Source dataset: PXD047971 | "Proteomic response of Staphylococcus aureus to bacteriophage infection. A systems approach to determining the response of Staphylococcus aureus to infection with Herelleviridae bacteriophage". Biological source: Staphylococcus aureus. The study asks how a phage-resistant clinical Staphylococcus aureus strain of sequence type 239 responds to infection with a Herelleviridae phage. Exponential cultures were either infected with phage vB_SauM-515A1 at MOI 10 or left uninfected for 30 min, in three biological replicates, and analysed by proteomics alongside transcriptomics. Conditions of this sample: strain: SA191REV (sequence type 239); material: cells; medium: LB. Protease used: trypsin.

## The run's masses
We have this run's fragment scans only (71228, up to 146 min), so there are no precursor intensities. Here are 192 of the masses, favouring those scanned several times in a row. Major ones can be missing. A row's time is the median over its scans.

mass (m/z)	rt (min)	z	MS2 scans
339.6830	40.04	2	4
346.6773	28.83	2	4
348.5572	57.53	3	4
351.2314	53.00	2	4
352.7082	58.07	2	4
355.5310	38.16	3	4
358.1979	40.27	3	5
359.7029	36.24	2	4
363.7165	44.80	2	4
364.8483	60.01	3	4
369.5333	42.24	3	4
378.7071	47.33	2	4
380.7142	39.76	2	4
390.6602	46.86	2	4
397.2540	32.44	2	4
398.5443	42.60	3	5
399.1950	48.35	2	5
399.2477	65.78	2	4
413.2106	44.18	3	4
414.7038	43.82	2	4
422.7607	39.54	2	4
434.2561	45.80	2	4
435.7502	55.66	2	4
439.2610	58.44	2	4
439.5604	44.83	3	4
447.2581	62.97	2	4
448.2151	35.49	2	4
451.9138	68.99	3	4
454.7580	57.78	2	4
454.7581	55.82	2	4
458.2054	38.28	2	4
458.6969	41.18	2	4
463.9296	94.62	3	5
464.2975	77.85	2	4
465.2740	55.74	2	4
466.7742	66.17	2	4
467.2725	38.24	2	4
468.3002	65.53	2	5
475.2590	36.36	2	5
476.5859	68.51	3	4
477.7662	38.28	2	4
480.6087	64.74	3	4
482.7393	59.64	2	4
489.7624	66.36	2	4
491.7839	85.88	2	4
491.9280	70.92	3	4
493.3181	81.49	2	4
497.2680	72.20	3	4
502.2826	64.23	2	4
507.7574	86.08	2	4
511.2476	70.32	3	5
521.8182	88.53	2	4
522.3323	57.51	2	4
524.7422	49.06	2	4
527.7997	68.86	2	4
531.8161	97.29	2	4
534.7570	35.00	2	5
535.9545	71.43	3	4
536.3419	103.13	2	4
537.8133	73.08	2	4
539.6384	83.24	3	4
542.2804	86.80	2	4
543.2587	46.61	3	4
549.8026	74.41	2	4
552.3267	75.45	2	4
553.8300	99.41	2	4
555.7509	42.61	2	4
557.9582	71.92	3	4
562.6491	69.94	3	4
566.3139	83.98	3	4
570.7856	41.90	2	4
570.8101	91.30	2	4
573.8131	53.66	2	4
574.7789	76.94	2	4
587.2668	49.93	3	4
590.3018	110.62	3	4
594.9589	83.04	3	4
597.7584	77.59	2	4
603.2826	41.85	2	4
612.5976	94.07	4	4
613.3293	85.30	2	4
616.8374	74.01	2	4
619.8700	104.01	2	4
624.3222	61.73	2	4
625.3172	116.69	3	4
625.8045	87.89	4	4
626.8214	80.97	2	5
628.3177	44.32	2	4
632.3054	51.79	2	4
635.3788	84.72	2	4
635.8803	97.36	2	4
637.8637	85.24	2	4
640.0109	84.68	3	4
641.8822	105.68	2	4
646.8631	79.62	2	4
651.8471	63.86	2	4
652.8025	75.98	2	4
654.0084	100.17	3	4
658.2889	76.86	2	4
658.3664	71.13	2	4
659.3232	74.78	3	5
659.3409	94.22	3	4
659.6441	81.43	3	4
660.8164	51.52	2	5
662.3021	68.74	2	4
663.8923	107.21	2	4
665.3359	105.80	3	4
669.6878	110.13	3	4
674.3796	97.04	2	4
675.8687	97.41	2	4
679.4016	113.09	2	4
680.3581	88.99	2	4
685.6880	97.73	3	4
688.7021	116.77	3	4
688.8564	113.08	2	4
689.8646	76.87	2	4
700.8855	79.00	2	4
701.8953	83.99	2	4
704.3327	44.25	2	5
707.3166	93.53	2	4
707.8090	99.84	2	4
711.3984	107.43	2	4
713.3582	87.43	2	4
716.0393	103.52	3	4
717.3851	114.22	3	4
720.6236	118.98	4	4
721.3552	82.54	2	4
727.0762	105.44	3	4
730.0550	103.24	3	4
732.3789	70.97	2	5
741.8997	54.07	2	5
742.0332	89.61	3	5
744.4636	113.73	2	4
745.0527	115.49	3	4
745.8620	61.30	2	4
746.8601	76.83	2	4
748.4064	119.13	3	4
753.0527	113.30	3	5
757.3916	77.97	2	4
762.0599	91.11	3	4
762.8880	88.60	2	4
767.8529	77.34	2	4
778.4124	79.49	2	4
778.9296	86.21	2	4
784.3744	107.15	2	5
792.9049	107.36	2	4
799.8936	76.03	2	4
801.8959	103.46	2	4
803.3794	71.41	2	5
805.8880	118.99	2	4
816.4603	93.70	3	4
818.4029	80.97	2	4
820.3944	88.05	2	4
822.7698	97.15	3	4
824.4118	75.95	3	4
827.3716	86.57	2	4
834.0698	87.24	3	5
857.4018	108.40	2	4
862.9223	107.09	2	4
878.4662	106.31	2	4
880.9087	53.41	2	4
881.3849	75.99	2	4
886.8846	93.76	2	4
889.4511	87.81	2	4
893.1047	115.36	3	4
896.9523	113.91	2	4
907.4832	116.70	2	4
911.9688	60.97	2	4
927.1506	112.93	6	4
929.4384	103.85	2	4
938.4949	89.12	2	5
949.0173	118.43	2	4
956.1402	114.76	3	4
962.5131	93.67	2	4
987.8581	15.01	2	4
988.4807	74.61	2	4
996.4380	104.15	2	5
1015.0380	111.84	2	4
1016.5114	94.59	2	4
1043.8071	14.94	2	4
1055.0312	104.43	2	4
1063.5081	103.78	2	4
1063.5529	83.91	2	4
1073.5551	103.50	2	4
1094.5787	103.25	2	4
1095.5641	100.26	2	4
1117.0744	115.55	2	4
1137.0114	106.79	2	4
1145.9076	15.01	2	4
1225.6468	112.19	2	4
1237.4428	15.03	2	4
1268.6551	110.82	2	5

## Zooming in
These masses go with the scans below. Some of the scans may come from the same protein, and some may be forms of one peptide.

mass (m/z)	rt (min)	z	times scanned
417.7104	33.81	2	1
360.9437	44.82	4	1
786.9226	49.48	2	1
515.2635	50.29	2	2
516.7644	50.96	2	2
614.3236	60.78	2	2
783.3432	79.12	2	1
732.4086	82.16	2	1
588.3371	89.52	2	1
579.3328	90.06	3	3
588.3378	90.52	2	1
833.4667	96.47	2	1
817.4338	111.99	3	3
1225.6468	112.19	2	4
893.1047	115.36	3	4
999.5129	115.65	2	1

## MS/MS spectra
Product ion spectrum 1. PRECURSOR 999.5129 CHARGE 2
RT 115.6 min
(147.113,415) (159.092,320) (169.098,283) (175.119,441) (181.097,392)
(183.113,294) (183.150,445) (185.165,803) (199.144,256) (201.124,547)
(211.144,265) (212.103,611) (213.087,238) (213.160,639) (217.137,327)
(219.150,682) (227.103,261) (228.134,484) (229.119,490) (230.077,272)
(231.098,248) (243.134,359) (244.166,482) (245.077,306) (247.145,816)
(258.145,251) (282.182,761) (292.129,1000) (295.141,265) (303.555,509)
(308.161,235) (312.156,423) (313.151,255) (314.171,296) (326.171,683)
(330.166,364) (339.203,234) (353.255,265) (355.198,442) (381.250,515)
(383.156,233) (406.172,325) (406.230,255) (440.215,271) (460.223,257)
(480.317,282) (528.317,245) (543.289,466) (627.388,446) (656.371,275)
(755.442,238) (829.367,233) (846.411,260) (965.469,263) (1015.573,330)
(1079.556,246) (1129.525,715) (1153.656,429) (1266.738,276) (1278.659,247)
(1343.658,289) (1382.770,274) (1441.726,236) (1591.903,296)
Peptide candidates:
- INSELYSIIAEAEQVYR | 0.60
Source protein: ATP-dependent helicase/nuclease subunit A (addA, Q99VC3), if the peptide is right
Peaks accounted for: 175.119 y1; 228.134 b2; 965.469 y8; 1278.659 y11; 1441.726 y12

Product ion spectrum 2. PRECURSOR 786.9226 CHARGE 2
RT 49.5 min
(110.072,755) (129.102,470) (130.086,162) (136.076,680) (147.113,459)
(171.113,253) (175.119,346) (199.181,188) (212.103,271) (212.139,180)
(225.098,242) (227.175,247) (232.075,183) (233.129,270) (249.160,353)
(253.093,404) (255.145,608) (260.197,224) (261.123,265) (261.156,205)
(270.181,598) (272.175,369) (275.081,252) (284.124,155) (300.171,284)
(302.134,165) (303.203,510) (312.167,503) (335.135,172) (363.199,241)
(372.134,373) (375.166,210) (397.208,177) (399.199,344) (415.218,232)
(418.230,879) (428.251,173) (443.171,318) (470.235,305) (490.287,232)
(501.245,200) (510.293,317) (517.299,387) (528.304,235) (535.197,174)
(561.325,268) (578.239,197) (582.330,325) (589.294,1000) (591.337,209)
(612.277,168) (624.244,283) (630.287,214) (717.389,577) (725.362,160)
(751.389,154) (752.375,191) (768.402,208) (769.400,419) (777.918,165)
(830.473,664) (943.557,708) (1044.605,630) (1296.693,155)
Peptide candidates:
- YIDHTLLKPESTR | 0.99
Source protein: Deoxyribose-phosphate aldolase 1 (deoC1, P61108)
Peaks accounted for: 110.072 immonium H; 136.076 immonium Y; 175.119 y1; 249.160 a2; 363.199 y3; 582.330 y10-H2O^2; 589.294 y5; 591.337 y10^2; 612.277 b5-H2O; 630.287 b5; 717.389 y6; 725.362 b6-H2O; 777.918 p-H2O^2; 830.473 y7; 943.557 y8; 1044.605 y9; 1296.693 y11

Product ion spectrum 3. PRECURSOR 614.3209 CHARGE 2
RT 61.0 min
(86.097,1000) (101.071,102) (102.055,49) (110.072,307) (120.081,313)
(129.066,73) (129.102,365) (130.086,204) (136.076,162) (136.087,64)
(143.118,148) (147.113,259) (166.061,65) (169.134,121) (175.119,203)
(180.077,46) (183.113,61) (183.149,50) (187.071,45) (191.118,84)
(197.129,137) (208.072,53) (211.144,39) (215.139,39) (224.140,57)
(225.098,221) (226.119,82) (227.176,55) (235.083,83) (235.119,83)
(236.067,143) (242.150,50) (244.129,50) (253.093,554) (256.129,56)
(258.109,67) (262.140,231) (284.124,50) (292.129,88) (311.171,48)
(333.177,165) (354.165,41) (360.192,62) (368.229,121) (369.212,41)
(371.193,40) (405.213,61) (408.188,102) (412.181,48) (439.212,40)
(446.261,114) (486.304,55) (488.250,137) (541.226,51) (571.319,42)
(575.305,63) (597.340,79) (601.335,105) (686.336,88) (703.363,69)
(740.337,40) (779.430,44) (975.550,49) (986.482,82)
Peptide candidates:
- DHPVYQLIDK | 0.99
Source protein: ATP-dependent helicase/nuclease subunit A (addA, Q99VC3)
Peaks accounted for: 86.097 immonium L/I; 101.071 immonium Q; 110.072 immonium H; 129.102 y1-H2O; 130.086 y1-NH3; 136.076 immonium Y; 147.113 y1; 169.134 int(PV-CO); 197.129 int(PV); 225.098 a2; 227.176 int(LI); 235.083 b2-H2O; 235.119 int(HP); 242.150 int(QL); 244.129 y2-H2O; 253.093 b2; 262.140 y2; 292.129 int(YQ); 360.192 int(PVY); 405.213 int(YQL); 488.250 int(PVYQ); 601.335 int(PVYQL); 740.337 b6; 779.430 y6; 975.550 y8

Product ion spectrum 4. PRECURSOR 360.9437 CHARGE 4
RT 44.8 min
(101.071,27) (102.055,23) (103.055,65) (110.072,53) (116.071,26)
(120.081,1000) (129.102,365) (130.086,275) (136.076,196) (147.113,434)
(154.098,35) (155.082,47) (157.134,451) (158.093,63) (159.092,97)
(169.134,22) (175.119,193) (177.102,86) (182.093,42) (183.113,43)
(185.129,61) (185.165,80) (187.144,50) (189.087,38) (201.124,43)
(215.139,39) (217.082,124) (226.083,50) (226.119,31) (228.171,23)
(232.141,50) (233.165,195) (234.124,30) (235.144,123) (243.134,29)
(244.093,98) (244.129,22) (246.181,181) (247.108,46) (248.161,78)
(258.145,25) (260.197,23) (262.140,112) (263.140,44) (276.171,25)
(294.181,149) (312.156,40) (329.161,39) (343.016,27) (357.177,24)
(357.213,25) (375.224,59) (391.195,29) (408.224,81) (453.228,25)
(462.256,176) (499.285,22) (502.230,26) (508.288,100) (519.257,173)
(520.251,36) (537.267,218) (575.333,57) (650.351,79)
Peptide candidates: unidentified

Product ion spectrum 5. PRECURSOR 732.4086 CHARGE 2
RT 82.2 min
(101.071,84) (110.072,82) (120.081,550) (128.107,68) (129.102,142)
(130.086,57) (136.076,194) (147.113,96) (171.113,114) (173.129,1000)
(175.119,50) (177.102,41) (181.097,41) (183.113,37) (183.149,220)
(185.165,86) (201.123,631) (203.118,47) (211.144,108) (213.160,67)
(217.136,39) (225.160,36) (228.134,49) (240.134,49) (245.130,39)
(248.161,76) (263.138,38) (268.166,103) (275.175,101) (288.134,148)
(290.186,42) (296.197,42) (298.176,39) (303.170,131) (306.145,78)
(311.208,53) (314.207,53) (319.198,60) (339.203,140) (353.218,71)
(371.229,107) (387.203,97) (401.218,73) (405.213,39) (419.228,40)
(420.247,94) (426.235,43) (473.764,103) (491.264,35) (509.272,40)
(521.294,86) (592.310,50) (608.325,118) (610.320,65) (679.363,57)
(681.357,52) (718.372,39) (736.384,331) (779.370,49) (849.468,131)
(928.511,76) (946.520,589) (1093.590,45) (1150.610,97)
Peptide candidates:
- TVIGFPLGASTTATK | 0.99
Source protein: Deoxyribose-phosphate aldolase 1 (deoC1, P61108) (or a close relative)
Peaks accounted for: 120.081 immonium F; 129.102 y1-H2O; 130.086 y1-NH3; 147.113 y1; 171.113 int(IG); 173.129 a2; 183.113 b2-H2O; 183.149 int(PL-CO); 185.165 int(VI-CO); 201.123 b2; 211.144 int(PL); 213.160 int(VI); 217.136 int(FP-CO); 245.130 int(FP); 248.161 y2; 268.166 int(PLG); 296.197 b3-H2O; 314.207 b3; 319.198 y3; 339.203 int(PLGA); 353.218 b4-H2O; 371.229 b4; 420.247 y4; 426.235 int(PLGAS); 473.764 y10^2; 521.294 y5; 608.325 y6; 679.363 y7; 718.372 y8-H2O; 736.384 y8; 849.468 y9; 928.511 y10-H2O; 946.520 y10; 1093.590 y11; 1150.610 y12

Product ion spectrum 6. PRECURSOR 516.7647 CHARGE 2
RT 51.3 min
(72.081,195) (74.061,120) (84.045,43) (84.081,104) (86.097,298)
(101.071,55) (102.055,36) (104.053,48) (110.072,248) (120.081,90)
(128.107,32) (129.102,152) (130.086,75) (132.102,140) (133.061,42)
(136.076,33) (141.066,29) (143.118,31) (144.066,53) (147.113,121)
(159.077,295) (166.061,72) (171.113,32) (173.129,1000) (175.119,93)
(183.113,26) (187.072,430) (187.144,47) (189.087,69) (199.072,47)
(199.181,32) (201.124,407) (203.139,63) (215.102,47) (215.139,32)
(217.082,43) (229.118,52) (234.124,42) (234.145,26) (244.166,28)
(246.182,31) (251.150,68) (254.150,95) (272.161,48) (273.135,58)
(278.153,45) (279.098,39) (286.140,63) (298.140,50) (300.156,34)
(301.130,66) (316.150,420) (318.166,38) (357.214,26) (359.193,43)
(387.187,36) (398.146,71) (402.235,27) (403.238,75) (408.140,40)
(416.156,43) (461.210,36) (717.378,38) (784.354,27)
Peptide candidates:
- DTVGADVEVK | 0.45
Source protein: Deoxyribose-phosphate aldolase 1 (deoC1, P61108) (or a close relative), if the peptide is right
Peaks accounted for: 72.081 immonium V; 74.061 immonium T; 84.045 immonium E-H2O; 84.081 immonium K-NH3; 102.055 immonium E; 129.102 y1-H2O; 130.086 y1-NH3; 147.113 y1; 189.087 a2; 199.072 b2-H2O; 217.082 b2; 246.182 y2; 298.140 b3-H2O; 316.150 b3; 357.214 y3-H2O; 359.193 y7^2; 717.378 y7

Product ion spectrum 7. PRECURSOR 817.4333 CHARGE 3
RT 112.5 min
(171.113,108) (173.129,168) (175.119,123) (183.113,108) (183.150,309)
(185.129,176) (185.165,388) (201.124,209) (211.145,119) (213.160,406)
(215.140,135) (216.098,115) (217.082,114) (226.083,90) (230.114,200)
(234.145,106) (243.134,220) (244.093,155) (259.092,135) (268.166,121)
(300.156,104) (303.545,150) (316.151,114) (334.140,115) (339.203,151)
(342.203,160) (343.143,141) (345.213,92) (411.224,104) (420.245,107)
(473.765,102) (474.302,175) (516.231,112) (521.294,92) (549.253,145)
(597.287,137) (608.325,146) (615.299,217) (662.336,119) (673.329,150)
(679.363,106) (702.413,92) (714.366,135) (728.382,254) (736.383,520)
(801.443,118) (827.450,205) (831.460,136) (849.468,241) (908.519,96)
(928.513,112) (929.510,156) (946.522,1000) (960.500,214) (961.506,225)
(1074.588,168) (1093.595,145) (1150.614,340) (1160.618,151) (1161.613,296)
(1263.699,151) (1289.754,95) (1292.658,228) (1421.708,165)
Compared with scan 5, this peptide measures about 986.48 Da heavier. The peaks in common include scan 5's y6, y7, y8, y9, y10, y10^2, y11 and y12.
Peptide candidates:
- LADSEVLVC(+57.02)TVIGFPLGASTTATK | 0.99
Source protein: Deoxyribose-phosphate aldolase 1 (deoC1, P61108) (or a close relative)
Peaks accounted for: 171.113 int(IG); 173.129 int(TV-CO); 183.113 int(TV-H2O); 183.150 int(PL-CO); 185.129 b2; 201.124 int(TV); 211.145 int(PL); 216.098 int(GAS); 217.082 int(SE); 268.166 int(PLG); 300.156 b3; 316.151 int(SEV); 339.203 int(PLGA); 420.245 y4; 473.765 y10^2; 516.231 b5; 521.294 y5; 597.287 b6-H2O; 608.325 y6; 615.299 b6; 662.336 y7-NH3; 679.363 y7; 728.382 b7; 736.383 y8; 827.450 b8; 831.460 y9-H2O; 849.468 y9; 928.513 y10-H2O; 946.522 y10; 1093.595 y11; 1150.614 y12; 1263.699 y13
Probable second peptide in the scan: VLEMSIEELDLSVR, charge 2, m/z 816.93; its peaks: 175.119 y1; 213.160 b2; 342.203 b3; 474.302 y4; 702.413 y6; 960.500 y8; 1160.618 y10

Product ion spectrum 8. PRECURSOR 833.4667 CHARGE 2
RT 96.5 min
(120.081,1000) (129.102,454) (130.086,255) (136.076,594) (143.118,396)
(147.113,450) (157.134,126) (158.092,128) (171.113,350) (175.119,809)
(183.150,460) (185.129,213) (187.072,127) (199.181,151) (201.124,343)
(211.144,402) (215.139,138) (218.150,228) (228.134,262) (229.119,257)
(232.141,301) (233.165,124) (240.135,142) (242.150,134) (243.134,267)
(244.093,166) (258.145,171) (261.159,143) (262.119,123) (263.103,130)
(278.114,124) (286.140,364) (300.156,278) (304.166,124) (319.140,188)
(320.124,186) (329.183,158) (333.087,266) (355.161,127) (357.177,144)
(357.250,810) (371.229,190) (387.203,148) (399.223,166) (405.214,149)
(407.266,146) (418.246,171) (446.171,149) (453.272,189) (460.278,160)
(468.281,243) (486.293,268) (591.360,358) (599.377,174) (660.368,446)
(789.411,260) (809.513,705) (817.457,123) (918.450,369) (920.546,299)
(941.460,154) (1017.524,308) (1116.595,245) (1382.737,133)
Peptide candidates:
- GLIGDC(+57.02)IQPIIEPIK | 0.99
Source protein: SepS16A (NCTC5664_00703, A0A380DLT7)
Peaks accounted for: 129.102 y1-H2O; 130.086 y1-NH3; 143.118 a2; 147.113 y1; 171.113 b2; 286.140 int(IGD); 333.087 int(GDC(+57.02)); 357.250 y3; 399.223 int(LIGD); 446.171 int(IGDC(+57.02)); 453.272 int(PIIE); 468.281 y4-H2O; 486.293 y4; 599.377 y5; 809.513 y7; 920.546 y8-NH3; 1382.737 y12

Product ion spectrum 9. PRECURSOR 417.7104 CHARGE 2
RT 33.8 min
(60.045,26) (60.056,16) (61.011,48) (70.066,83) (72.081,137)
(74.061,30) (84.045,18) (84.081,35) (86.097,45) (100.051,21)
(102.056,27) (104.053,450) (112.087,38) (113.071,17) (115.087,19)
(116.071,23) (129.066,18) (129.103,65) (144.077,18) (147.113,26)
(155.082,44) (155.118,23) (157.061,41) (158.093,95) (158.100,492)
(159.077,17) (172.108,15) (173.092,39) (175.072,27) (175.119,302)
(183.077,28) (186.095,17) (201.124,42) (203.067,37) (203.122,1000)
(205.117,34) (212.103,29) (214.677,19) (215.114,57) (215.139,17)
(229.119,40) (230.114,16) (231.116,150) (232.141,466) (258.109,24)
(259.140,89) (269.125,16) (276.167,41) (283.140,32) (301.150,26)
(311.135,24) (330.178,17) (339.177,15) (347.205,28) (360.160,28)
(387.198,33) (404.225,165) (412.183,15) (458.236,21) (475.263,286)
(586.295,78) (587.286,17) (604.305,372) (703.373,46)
Peptide candidates:
- MVEAGATR | 0.99
Source protein: Deoxyribose-phosphate aldolase 1 (deoC1, P61108) (or a close relative)
Peaks accounted for: 72.081 immonium V; 74.061 immonium T; 84.045 immonium E-H2O; 102.056 immonium E; 104.053 immonium M; 112.087 immonium R-NH3; 129.066 int(AG); 155.082 int(AT-H2O); 158.093 y1-NH3; 173.092 int(AT); 175.119 y1; 201.124 int(VE-CO); 203.122 a2; 212.103 int(GAT-H2O); 229.119 int(VE); 230.114 int(GAT); 231.116 b2; 258.109 int(EAG); 259.140 y2-NH3; 276.167 y2; 301.150 int(AGAT); 330.178 y3-NH3; 347.205 y3; 360.160 b3; 387.198 y4-NH3; 404.225 y4; 458.236 y5-NH3; 475.263 y5; 586.295 y6-H2O; 604.305 y6; 703.373 y7

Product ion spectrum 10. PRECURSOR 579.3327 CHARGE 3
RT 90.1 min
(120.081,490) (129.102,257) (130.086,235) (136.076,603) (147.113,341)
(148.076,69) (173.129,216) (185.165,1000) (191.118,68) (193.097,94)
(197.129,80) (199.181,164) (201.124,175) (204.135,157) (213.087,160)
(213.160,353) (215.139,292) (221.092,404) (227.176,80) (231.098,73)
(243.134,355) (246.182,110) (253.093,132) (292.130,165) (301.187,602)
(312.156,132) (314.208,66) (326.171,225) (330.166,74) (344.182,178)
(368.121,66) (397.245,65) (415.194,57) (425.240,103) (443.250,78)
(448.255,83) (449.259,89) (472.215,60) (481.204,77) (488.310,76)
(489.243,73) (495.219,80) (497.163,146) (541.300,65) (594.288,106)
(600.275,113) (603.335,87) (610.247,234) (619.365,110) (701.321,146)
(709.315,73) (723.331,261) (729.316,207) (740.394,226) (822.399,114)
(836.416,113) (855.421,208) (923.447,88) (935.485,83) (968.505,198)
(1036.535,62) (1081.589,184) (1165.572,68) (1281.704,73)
Peptide candidates:
- VIIETVLLDHDEIVK | 0.99
Source protein: Deoxyribose-phosphate aldolase 1 (deoC1, P61108) (or a close relative)
Peaks accounted for: 129.102 y1-H2O; 130.086 y1-NH3; 147.113 y1; 185.165 a2; 213.160 b2; 246.182 y2; 312.156 int(ETV-H2O); 314.208 int(TVL); 326.171 int(IET-H2O); 330.166 int(ETV); 344.182 int(IET); 368.121 int(DHD); 443.250 int(IETV); 481.204 int(LDHD); 488.310 y4; 495.219 int(HDEI); 497.163 int(DHDE); 541.300 y9^2; 603.335 y5; 740.394 y6; 855.421 y7; 968.505 y8; 1081.589 y9; 1281.704 y11
Probable second peptide in the scan: REEGQEINLMQFIK, charge 3, m/z 578.97; its peaks: 415.194 b3; 472.215 b4; 600.275 b5; 729.316 b6

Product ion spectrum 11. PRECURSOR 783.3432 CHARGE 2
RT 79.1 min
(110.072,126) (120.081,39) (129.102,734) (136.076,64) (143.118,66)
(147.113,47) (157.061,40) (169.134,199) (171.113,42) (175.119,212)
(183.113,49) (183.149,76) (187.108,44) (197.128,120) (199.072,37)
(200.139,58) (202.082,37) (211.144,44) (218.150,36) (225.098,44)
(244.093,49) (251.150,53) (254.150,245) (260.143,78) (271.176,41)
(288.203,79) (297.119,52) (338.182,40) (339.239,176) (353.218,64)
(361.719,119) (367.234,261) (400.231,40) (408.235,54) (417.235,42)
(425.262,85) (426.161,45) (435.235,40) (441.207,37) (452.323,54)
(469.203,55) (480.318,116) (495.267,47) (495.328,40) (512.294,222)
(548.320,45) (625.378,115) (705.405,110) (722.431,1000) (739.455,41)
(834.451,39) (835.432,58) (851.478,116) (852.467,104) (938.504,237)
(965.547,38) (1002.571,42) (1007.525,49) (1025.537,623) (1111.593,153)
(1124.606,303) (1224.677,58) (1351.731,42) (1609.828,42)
Peptide candidates:
- EANEMMVDALEDAK | 0.60
Source protein: ATP-dependent helicase/nuclease subunit A (addA, Q99VC3), if the peptide is right
Peaks accounted for: 129.102 y1-H2O; 147.113 y1; 200.139 y2-H2O; 218.150 y2; 297.119 b3-H2O; 426.161 b4-H2O

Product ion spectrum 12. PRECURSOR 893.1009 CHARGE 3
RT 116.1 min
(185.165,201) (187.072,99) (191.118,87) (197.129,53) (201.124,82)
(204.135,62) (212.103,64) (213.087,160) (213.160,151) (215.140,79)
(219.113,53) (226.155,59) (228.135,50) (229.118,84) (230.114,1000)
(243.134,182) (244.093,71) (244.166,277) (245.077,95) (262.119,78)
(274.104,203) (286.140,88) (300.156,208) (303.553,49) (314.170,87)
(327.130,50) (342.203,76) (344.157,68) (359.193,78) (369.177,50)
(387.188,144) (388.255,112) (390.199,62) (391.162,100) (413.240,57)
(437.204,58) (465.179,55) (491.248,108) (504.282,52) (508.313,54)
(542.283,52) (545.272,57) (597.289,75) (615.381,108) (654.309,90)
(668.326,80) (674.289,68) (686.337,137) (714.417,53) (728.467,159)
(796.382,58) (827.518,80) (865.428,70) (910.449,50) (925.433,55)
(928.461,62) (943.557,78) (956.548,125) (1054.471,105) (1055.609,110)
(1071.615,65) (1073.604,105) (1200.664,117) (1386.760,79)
Peptide candidates:
- AFETEDAIQNGADEIDMVINIGALK | 0.90
Source protein: Deoxyribose-phosphate aldolase 1 (deoC1, P61108) (or a close relative)
Peaks accounted for: 191.118 a2; 219.113 b2; 388.255 y4; 615.381 y6; 728.467 y7; 1073.604 y10

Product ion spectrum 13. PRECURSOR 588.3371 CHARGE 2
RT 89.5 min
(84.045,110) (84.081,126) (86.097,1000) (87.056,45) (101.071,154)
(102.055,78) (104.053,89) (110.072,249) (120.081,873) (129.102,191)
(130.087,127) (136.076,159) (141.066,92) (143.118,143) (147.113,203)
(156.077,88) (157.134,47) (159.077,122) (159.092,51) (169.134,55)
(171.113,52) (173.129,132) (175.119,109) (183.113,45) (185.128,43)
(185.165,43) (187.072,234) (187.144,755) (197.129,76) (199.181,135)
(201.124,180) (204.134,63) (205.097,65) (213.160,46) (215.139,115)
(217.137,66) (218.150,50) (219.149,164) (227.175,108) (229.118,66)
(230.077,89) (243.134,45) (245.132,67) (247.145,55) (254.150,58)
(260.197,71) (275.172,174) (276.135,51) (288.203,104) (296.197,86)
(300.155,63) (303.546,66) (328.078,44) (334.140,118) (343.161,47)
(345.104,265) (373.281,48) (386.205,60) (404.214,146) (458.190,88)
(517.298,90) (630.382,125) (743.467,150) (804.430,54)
Peptide candidates:
- GEFVILIEGAK | 0.99
Source protein: Ribosomal RNA small subunit methyltransferase I (rsmI, A0A0H3JTI9)
Peaks accounted for: 84.045 immonium E-H2O; 84.081 immonium K-NH3; 86.097 immonium L/I; 102.055 immonium E; 120.081 immonium F; 129.102 y1-H2O; 130.087 y1-NH3; 147.113 y1; 159.077 a2; 185.165 int(VI-CO); 187.072 b2; 199.181 int(IL-CO); 201.124 y2-NH3; 213.160 int(VI); 215.139 int(IE-CO); 218.150 y2; 219.149 int(FV-CO); 227.175 int(IL); 243.134 int(IE); 247.145 int(FV); 275.172 y3; 300.155 int(IEG); 334.140 b3; 386.205 y4-H2O; 404.214 y4; 517.298 y5; 630.382 y6; 743.467 y7

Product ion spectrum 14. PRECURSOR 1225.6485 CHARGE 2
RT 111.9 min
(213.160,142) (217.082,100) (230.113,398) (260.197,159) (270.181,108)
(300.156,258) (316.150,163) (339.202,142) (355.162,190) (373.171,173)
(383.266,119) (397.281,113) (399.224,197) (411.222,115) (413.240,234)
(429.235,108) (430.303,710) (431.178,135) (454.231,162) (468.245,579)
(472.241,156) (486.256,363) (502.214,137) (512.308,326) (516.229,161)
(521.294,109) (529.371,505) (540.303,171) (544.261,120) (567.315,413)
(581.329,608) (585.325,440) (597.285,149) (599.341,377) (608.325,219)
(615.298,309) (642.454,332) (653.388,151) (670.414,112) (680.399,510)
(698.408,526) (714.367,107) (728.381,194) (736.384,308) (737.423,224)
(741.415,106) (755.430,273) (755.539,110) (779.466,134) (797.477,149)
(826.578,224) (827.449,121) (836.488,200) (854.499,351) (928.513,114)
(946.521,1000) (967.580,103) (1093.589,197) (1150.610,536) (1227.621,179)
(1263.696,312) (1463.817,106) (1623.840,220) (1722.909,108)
Same neutral mass as scan 7, at another charge. Recurring here: scan 7's b8, y5, y6, y8, y10, y11, y12 and y13.
Peptide candidates:
- LADSEVLVC(+57.02)TVIGFPLGASTTATK | 0.99
Source protein: Deoxyribose-phosphate aldolase 1 (deoC1, P61108) (or a close relative)
Peaks accounted for: 270.181 int(VIG); 300.156 b3; 316.150 int(SEV); 339.202 int(PLGA); 429.235 int(SEVL); 431.178 int(DSEV); 516.229 b5; 521.294 y5; 597.285 b6-H2O; 608.325 y6; 615.298 b6; 728.381 b7; 736.384 y8; 827.449 b8; 928.513 y10-H2O; 946.521 y10; 1093.589 y11; 1150.610 y12; 1263.696 y13; 1463.817 y15; 1623.840 y16; 1722.909 y17

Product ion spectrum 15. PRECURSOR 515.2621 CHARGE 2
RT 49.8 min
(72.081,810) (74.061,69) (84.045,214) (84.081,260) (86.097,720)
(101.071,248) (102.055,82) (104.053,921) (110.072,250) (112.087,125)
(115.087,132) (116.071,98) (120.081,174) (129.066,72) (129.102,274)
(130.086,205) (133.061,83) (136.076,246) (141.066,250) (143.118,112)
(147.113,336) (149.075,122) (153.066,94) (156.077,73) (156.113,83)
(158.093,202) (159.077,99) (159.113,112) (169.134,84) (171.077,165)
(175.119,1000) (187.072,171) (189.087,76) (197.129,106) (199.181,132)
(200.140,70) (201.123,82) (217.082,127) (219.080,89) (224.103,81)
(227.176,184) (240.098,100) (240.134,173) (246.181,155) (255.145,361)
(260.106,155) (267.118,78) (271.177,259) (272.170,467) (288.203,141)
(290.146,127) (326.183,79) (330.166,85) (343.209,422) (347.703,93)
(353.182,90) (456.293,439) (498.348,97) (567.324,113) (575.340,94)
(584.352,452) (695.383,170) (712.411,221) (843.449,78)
Peptide candidates:
- ADMQQLAPR | 0.99
Source protein: ATP-dependent helicase/nuclease subunit A (addA, Q99VC3)
Peaks accounted for: 84.045 immonium Q-NH3; 86.097 immonium L/I; 101.071 immonium Q; 104.053 immonium M; 112.087 immonium R-NH3; 158.093 y1-NH3; 159.077 a2; 175.119 y1; 187.072 b2; 255.145 y2-NH3; 260.106 int(MQ); 272.170 y2; 326.183 y3-NH3; 343.209 y3; 456.293 y4; 567.324 y5-NH3; 584.352 y5; 695.383 y6-NH3; 712.411 y6; 843.449 y7

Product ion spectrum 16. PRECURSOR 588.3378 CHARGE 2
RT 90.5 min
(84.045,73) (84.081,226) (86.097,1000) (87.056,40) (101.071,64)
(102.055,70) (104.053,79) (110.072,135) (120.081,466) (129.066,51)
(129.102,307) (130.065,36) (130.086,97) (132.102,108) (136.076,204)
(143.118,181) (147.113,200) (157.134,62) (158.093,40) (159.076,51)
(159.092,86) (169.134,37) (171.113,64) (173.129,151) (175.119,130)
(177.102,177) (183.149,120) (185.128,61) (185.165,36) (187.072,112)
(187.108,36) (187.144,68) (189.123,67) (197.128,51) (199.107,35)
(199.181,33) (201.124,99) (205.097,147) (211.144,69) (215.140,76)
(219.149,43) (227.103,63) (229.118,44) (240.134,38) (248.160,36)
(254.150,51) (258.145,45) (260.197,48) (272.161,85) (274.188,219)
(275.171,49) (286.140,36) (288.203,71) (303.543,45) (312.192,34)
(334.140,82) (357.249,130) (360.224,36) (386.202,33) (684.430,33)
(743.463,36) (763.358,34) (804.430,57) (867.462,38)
The same precursor as scan 13. Recurring here: that scan's b2, b3, y1, y3 and y7.
Peptide candidates:
- GEFVILIEGAK | 0.98
Source protein: Ribosomal RNA small subunit methyltransferase I (rsmI, A0A0H3JTI9)
Peaks accounted for: 84.045 immonium E-H2O; 84.081 immonium K-NH3; 86.097 immonium L/I; 102.055 immonium E; 120.081 immonium F; 129.102 y1-H2O; 130.086 y1-NH3; 147.113 y1; 159.076 a2; 187.072 b2; 201.124 y2-NH3; 258.145 y3-NH3; 275.171 y3; 334.140 b3; 386.202 y4-H2O; 743.463 y7

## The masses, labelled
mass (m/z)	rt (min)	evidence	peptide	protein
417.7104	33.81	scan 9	MVEAGATR	deoC1 (or a close relative)
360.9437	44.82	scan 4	no label	-
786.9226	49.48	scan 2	YIDHTLLKPESTR	deoC1
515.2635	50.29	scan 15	ADMQQLAPR	addA
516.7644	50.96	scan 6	DTVGADVEVK (only a guess)	deoC1 (or a close relative), if the peptide is right
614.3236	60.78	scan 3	DHPVYQLIDK	addA
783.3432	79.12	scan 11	EANEMMVDALEDAK (uncertain)	addA, if the peptide is right
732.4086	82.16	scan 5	TVIGFPLGASTTATK	deoC1 (or a close relative)
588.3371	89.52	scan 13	GEFVILIEGAK	rsmI
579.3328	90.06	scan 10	VIIETVLLDHDEIVK	deoC1 (or a close relative)
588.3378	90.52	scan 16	GEFVILIEGAK	rsmI
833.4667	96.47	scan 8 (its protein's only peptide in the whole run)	GLIGDC(+57.02)IQPIIEPIK	SepS16A (A0A380DLT7) (rests on one peptide)
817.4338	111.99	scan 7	LADSEVLVC(+57.02)TVIGFPLGASTTATK	deoC1 (or a close relative)
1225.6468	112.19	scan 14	LADSEVLVC(+57.02)TVIGFPLGASTTATK	deoC1 (or a close relative)
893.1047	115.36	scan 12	AFETEDAIQNGADEIDMVINIGALK	deoC1 (or a close relative)
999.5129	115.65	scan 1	INSELYSIIAEAEQVYR (uncertain)	addA, if the peptide is right

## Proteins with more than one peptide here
- Scans 2, 5, 7, 9, 10, 12 and 14: 6 peptides of Deoxyribose-phosphate aldolase 1 (deoC1, P61108). These scans cover residues 6-18, 50-98, 123-137 and 194-201 of its 220 residues. 5 of the peptides could also come from a close relative. Scan 6 may belong here too.
- Scans 3 and 15: 2 peptides of ATP-dependent helicase/nuclease subunit A (addA, Q99VC3). These scans cover residues 331-339 and 695-704 of its 1217 residues. Scans 1 and 11 may belong here too.